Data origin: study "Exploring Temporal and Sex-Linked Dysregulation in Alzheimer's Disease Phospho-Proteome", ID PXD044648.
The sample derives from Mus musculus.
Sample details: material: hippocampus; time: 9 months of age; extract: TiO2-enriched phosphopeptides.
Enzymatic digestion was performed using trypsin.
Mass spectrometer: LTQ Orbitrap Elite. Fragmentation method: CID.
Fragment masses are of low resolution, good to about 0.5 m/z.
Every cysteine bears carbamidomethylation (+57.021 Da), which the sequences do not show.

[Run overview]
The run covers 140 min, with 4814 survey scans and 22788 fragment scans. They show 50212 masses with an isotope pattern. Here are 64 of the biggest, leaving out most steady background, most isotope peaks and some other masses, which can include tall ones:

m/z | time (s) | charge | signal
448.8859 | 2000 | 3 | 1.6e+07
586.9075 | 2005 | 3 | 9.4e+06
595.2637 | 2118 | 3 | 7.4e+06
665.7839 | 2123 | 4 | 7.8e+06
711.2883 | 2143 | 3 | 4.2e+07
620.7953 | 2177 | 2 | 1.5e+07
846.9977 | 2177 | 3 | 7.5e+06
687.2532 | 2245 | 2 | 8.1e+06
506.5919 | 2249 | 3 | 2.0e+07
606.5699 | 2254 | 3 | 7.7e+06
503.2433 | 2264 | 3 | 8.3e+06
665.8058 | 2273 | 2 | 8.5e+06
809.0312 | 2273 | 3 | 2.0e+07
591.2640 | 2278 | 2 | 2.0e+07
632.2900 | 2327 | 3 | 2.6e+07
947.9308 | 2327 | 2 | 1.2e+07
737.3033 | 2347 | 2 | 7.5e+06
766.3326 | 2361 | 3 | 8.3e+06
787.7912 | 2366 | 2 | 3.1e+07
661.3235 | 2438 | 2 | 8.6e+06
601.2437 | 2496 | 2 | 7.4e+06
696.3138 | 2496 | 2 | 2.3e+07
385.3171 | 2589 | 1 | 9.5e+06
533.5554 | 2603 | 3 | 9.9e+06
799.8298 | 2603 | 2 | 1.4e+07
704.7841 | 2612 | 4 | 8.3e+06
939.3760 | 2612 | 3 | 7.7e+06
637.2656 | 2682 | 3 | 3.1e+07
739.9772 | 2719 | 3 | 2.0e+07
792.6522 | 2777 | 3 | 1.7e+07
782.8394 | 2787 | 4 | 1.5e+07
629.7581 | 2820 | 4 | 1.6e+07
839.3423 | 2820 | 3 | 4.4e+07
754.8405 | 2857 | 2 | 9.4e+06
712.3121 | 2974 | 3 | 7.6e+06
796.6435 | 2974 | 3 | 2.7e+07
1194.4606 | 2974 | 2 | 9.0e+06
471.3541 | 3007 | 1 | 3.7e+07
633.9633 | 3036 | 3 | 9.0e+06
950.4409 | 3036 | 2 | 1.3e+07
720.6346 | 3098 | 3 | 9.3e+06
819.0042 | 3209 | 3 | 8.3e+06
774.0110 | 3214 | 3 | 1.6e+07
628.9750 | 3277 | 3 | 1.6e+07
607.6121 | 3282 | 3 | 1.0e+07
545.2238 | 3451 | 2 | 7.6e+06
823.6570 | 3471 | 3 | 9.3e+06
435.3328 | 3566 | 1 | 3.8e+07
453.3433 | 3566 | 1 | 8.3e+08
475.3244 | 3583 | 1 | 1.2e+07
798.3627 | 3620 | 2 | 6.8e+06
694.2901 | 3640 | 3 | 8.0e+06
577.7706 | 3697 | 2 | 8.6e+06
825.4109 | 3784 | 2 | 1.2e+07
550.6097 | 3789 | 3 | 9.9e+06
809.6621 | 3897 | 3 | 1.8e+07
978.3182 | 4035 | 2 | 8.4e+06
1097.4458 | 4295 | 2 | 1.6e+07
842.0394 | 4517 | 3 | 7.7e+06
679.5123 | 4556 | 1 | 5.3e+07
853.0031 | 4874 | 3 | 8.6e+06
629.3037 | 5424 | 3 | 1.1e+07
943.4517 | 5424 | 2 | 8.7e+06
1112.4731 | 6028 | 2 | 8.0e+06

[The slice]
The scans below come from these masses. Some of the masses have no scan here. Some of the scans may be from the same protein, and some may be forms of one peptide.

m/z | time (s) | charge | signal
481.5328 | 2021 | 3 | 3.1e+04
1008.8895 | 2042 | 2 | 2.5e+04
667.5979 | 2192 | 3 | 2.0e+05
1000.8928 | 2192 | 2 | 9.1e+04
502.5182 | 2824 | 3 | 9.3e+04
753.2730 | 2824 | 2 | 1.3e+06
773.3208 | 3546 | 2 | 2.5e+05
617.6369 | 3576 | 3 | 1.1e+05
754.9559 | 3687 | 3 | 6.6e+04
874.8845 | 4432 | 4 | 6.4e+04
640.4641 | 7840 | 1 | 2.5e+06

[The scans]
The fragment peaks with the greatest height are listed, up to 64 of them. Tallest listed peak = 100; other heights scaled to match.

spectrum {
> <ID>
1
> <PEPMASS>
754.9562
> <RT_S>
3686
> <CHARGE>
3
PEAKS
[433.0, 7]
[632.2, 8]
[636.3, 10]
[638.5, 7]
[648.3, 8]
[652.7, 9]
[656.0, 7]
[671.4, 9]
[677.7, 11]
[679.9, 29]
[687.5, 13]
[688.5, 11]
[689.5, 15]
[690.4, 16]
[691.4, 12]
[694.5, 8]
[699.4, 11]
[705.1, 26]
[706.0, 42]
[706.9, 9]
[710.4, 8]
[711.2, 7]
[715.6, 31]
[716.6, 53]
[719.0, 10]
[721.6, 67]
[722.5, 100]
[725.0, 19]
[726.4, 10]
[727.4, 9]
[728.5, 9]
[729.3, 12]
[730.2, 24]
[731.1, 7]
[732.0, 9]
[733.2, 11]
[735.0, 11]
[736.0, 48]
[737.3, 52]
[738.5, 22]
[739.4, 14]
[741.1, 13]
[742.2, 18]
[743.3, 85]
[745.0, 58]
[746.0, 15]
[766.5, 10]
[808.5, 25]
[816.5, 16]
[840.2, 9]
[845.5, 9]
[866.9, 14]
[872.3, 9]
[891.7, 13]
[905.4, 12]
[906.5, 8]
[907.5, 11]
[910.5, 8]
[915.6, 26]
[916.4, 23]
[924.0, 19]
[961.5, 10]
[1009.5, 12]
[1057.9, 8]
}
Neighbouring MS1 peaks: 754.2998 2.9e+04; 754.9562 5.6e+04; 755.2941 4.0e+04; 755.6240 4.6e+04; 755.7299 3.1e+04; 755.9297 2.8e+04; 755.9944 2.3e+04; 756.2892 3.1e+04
Peaks accounted for: y11^2+ at 679.9, y12^2+ +L at 736.0, y14^2+ +SG at 808.5, b4 at 433.0, b6 +SQ at 648.3, b9 +SGL at 905.4, b14-H2O^2+ or y6-NH3 at 743.3, y15^2+ or y7-NH3 at 872.3, precursor-H3PO4^3+ at 722.5, b9 M+1 at 906.5
What it could be:
#1 GDM[Oxidation]ISQSGLS[Phospho]NSTESLDS[Phospho]MK (25%)
#2 GDM[Oxidation]ISQSGLS[Phospho]NSTES[Phospho]LDSMK (15%)
#3 GDM[Oxidation]ISQSGLSNS[Phospho]TESLDS[Phospho]MK (15%)
#4 GDM[Oxidation]ISQSGLSNSTES[Phospho]LDS[Phospho]MK (10%)
Source protein: Disks large-associated protein 1 (Dlgap1, Q9D415), if the peptide is right

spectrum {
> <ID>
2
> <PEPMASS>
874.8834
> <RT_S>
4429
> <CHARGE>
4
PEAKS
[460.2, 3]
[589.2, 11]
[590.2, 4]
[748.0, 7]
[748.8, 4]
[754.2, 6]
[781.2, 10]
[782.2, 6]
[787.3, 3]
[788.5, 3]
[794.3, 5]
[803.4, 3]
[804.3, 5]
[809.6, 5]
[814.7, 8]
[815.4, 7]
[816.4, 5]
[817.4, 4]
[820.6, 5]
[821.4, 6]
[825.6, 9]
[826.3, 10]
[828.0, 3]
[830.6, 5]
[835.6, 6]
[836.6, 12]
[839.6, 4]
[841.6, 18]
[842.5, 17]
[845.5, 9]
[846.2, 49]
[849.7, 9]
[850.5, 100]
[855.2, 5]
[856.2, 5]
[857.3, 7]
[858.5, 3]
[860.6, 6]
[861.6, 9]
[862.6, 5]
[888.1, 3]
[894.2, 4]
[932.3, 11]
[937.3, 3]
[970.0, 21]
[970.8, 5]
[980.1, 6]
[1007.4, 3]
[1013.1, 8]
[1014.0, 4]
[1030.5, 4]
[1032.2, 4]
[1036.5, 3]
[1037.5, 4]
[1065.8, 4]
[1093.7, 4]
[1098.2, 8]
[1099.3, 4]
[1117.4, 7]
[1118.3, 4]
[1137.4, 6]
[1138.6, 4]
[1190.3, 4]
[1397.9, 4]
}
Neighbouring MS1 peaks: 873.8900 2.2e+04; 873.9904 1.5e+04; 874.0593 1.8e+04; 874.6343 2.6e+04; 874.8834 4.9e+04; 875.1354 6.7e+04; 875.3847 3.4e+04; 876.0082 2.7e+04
Peaks accounted for: y5 at 460.2, y6 +E at 589.2, y10 at 1036.5, b24^3+ at 932.3, b25^3+ +I at 970.0, b26^3+ +E at 1013.1, b23-H3PO4^3+ at 861.6, y22-H2O^3+ or b20-H2O^3+ at 781.2, precursor-H3PO4^4+ at 850.5, y6 M+1 at 590.2
What it could be:
#1 YS[Phospho]GHDDLIRSDVS[Phospho]DISTHTVTYGNIEGNAAK with an M+1 precursor (20%)
#2 YS[Phospho]GHDDLIRS[Phospho]DVSDISTHTVTYGNIEGNAAK with an M+1 precursor (20%)
#3 YSGHDDLIRS[Phospho]DVS[Phospho]DISTHTVTYGNIEGNAAK with an M+1 precursor (10%)
#4 YS[Phospho]GHDDLIRSDVSDIS[Phospho]THTVTYGNIEGNAAK with an M+1 precursor (5%)
Source protein: Glutamate receptor ionotropic, NMDA 2B (Grin2b, Q01097), if the peptide is right

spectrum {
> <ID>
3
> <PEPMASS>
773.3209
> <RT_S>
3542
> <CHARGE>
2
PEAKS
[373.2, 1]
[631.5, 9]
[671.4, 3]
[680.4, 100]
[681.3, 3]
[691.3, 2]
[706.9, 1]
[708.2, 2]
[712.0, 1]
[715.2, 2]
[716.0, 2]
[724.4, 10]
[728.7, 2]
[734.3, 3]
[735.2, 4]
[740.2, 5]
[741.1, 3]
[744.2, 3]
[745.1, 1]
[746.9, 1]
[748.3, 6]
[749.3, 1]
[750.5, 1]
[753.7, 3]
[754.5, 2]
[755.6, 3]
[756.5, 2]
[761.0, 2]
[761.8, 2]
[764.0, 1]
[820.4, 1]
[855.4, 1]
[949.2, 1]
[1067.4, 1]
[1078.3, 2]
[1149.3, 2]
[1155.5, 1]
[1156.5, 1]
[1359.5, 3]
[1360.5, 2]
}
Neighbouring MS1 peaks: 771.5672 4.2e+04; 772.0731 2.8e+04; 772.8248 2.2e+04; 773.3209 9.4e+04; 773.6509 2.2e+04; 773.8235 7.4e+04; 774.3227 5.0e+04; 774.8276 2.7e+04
Peaks accounted for: y11 at 1359.5, y11^2+ at 680.4, y11-H3PO4^2+ at 631.5, y11-H2O^2+ at 671.4, precursor-H3PO4^2+ at 724.4
What it could be:
#1 SVPLAEEEDFDS[Phospho]K (99%)
Source protein: Tau-tubulin kinase 1 (Ttbk1, Q6PCN3)

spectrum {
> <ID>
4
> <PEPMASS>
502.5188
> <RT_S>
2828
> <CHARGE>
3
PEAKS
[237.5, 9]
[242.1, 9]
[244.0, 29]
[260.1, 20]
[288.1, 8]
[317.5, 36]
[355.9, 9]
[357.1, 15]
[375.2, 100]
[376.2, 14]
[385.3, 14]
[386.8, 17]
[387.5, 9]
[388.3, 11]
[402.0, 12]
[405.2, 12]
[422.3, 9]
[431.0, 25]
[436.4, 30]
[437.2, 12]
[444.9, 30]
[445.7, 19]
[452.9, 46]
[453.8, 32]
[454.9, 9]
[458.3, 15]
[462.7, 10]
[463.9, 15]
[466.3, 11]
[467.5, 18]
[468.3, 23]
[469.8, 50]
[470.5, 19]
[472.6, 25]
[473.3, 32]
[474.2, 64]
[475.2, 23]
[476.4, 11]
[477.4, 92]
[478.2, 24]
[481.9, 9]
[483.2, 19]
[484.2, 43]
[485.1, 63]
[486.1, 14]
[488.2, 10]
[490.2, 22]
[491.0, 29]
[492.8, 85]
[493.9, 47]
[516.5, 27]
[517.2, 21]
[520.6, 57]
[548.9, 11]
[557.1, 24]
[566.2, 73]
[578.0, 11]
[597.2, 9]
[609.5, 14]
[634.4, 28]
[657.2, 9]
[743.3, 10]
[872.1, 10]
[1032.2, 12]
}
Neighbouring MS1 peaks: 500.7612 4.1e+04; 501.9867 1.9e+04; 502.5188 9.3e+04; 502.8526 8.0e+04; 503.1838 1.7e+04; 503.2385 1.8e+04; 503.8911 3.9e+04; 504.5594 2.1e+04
Peaks accounted for: y2 +LR at 288.1, y3 +S at 375.2, y4 +V at 474.2, y5 +C at 634.4, b6 at 743.3, b7 +E at 872.1, b7^2+ at 436.4, b8 +C at 1032.2, b8^2+ at 516.5, b9^2+ +V at 566.2, b10^2+ +S at 609.5, b7-H3PO4^2+ at 387.5, b8-H3PO4^2+ at 467.5, y3-H2O or a3 at 357.1, precursor-H3PO4^3+ at 469.8, y3 M+1 at 376.2, y4 M+1 at 475.2
What it could be:
#1 GCS[Phospho]QDDECVSLR (99%)
Source protein: Disks large-associated protein 1 (Dlgap1, Q9D415)

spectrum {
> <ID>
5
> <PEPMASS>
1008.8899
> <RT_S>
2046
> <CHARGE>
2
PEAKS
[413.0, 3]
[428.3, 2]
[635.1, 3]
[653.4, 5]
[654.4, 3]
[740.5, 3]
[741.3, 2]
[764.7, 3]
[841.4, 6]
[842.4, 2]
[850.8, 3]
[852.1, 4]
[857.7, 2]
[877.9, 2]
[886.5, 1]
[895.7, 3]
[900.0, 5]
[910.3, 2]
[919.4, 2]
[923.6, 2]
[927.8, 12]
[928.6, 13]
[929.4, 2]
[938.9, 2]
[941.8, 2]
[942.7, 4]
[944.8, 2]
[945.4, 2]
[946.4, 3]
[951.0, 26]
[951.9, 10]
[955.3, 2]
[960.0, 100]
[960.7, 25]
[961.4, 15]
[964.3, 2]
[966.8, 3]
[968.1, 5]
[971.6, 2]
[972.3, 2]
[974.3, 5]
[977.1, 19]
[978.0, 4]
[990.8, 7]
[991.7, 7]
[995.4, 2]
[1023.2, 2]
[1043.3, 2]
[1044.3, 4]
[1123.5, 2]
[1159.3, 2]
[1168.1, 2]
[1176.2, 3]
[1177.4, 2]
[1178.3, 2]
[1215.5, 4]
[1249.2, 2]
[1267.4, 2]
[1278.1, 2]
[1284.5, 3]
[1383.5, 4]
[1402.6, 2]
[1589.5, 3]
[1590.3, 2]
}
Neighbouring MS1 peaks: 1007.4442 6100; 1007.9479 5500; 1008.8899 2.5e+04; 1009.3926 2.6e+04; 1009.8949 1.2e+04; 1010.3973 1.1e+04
Peaks accounted for: y4 at 428.3, y6 +PK at 653.4, y7 +S at 740.5, y8 +T at 841.4, y12 at 1215.5, y17^2+ at 900.0, b6 at 635.1, b9 +S[Phospho]GD at 974.3, b11 +SD at 1176.2, b15 at 1589.5, y13-H3PO4 at 1284.5, a12 at 1249.2, precursor-H3PO4^2+ at 960.0, y6 M+1 at 654.4, y8 M+1 at 842.4
What it could be:
#1 AM[Oxidation]GDEDS[Phospho]GDSDTSPKPSPK (70%)
#2 AM[Oxidation]GDEDSGDS[Phospho]DTSPKPSPK (25%)
Source protein: Disks large-associated protein 1 (Dlgap1, Q9D415)

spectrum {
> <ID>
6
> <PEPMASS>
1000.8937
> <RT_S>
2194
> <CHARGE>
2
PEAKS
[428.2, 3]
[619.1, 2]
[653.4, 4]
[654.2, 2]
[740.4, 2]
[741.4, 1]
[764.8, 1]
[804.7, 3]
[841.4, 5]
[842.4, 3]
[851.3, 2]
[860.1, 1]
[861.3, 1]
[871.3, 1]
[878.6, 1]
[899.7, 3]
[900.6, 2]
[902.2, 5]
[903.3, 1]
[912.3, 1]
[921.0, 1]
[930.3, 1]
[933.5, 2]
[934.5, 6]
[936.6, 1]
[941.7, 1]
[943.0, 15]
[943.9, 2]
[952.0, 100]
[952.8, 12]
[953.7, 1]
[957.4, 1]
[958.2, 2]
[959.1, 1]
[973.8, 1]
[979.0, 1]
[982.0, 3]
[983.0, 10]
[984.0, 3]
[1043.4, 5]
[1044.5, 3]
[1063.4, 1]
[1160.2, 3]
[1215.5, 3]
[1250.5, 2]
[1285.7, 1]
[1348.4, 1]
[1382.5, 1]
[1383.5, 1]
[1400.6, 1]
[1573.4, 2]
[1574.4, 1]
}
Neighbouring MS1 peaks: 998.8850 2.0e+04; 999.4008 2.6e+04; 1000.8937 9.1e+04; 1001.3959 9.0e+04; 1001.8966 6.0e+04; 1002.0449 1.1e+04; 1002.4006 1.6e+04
Peaks accounted for: y4 at 428.2, y6 +PK at 653.4, y7 +S at 740.4, y8 +T at 841.4, y10 +SD at 1043.4, y12 +GD at 1215.5, y17^2+ at 899.7, b11 at 1160.2, b15 at 1573.4, y15-H2O^2+ at 804.7, b9-H3PO4 at 860.1, precursor-H3PO4^2+ at 952.0, y6 M+1 at 654.2, y7 M+1 at 741.4, y8 M+1 at 842.4, y10 M+1 at 1044.5, b15 M+1 at 1574.4
What it could be:
#1 AMGDEDS[Phospho]GDSDTSPKPSPK (98%)
Source protein: Disks large-associated protein 1 (Dlgap1, Q9D415)

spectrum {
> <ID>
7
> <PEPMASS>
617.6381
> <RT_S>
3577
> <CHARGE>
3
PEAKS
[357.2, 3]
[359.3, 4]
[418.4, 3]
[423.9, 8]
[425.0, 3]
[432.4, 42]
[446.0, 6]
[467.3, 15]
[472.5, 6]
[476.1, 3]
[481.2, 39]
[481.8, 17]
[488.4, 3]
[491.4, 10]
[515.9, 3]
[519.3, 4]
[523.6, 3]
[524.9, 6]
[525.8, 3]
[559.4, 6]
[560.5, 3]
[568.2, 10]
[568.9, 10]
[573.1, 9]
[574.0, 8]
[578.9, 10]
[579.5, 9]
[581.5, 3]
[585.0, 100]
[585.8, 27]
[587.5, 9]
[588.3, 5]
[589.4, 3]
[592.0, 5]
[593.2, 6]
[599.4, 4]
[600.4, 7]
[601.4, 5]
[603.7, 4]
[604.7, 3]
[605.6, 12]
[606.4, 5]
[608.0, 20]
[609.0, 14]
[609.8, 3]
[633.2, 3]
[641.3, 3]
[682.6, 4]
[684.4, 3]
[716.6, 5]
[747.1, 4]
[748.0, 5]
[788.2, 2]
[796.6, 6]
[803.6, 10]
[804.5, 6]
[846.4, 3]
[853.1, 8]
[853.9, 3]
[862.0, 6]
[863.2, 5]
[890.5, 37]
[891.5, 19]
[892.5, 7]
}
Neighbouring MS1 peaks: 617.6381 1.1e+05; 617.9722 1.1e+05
Peaks accounted for: y4 at 488.4, y5 +V at 587.5, y6 +E at 716.6, y7 +S at 803.6, y8 +S at 890.5, b9^2+ at 481.2, b11^2+ +SS at 568.2, b16^2+ at 853.1, b4-NH3 at 467.3, b10-H3PO4^2+ at 476.1, precursor-H3PO4^3+ at 585.0, y7 M+1 at 804.5, y8 M+1 at 891.5
What it could be:
#1 RQAQS[Phospho]PGGVSSEVEVLK (98%)
Source protein: Liprin-alpha-3 (Ppfia3, P60469)

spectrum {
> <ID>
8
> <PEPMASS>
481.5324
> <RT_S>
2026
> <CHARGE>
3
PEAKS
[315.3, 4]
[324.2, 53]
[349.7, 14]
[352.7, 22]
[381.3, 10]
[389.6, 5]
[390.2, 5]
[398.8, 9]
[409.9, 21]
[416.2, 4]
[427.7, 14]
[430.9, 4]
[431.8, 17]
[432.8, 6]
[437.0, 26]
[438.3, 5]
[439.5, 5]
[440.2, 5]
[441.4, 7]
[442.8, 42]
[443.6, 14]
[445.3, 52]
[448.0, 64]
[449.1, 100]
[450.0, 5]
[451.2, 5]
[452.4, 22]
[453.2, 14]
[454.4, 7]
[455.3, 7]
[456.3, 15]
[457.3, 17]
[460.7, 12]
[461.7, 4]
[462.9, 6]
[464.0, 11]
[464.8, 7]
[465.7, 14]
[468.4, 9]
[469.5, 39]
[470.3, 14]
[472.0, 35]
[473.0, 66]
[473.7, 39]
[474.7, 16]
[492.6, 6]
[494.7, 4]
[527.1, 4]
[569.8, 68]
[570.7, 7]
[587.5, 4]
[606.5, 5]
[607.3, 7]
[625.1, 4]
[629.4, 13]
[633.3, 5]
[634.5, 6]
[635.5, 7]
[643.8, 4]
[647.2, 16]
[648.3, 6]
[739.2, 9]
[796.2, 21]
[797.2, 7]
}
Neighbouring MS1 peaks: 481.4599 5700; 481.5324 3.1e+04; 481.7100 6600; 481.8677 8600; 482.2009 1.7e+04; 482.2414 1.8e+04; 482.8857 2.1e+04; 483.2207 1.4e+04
Peaks accounted for: y3 +TNR at 390.2, y5 +PC at 647.2, y5^2+ at 324.2, y6^2+ +G at 352.7, y7^2+ +G at 381.3, y8^2+ +G at 409.9, y12^2+ at 643.8, b5 at 625.1, b7 +GG at 739.2, b8 +G at 796.2, b8^2+ at 398.8, b4-H3PO4 at 440.2, b8-H3PO4^2+ at 349.7, precursor-H3PO4^3+ at 449.1, y5 M+1 at 648.3, b8 M+1 at 797.2
What it could be:
#1 RDS[Phospho]VSGGGPCTNR (90%)
#2 RDSVS[Phospho]GGGPCTNR (10%)
Source protein: Glutamate receptor ionotropic, NMDA 2B (Grin2b, Q01097)

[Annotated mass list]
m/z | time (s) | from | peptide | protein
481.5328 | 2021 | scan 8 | RDS[Phospho]VSGGGPCTNR (site uncertain) | Grin2b
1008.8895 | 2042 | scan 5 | AM[Oxidation]GDEDS[Phospho]GDSDTSPKPSPK (site uncertain) | Dlgap1
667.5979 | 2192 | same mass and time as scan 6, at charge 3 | AMGDEDS[Phospho]GDSDTSPKPSPK | Dlgap1
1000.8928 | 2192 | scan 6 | AMGDEDS[Phospho]GDSDTSPKPSPK | Dlgap1
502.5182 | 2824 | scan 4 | GCS[Phospho]QDDECVSLR | Dlgap1
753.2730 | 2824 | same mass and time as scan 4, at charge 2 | GCS[Phospho]QDDECVSLR | Dlgap1
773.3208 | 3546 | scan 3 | SVPLAEEEDFDS[Phospho]K | Ttbk1
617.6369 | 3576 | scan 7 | RQAQS[Phospho]PGGVSSEVEVLK | Ppfia3
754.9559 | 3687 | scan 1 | GDM[Oxidation]ISQSGLS[Phospho]NSTESLDS[Phospho]MK (only a guess) | Dlgap1, if the peptide is right
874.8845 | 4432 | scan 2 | YS[Phospho]GHDDLIRSDVS[Phospho]DISTHTVTYGNIEGNAAK with an M+1 precursor (only a guess) | Grin2b, if the peptide is right
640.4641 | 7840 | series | probably an ethoxylated polymer, one of a series 44.026 Da apart in neutral mass | -

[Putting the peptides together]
- Scans 4, 5 and 6: 2 peptides of Disks large-associated protein 1 (Dlgap1, Q9D415). These scans cover residues 356-374 and 507-518 of its 992 residues. Scan 1 may belong here too.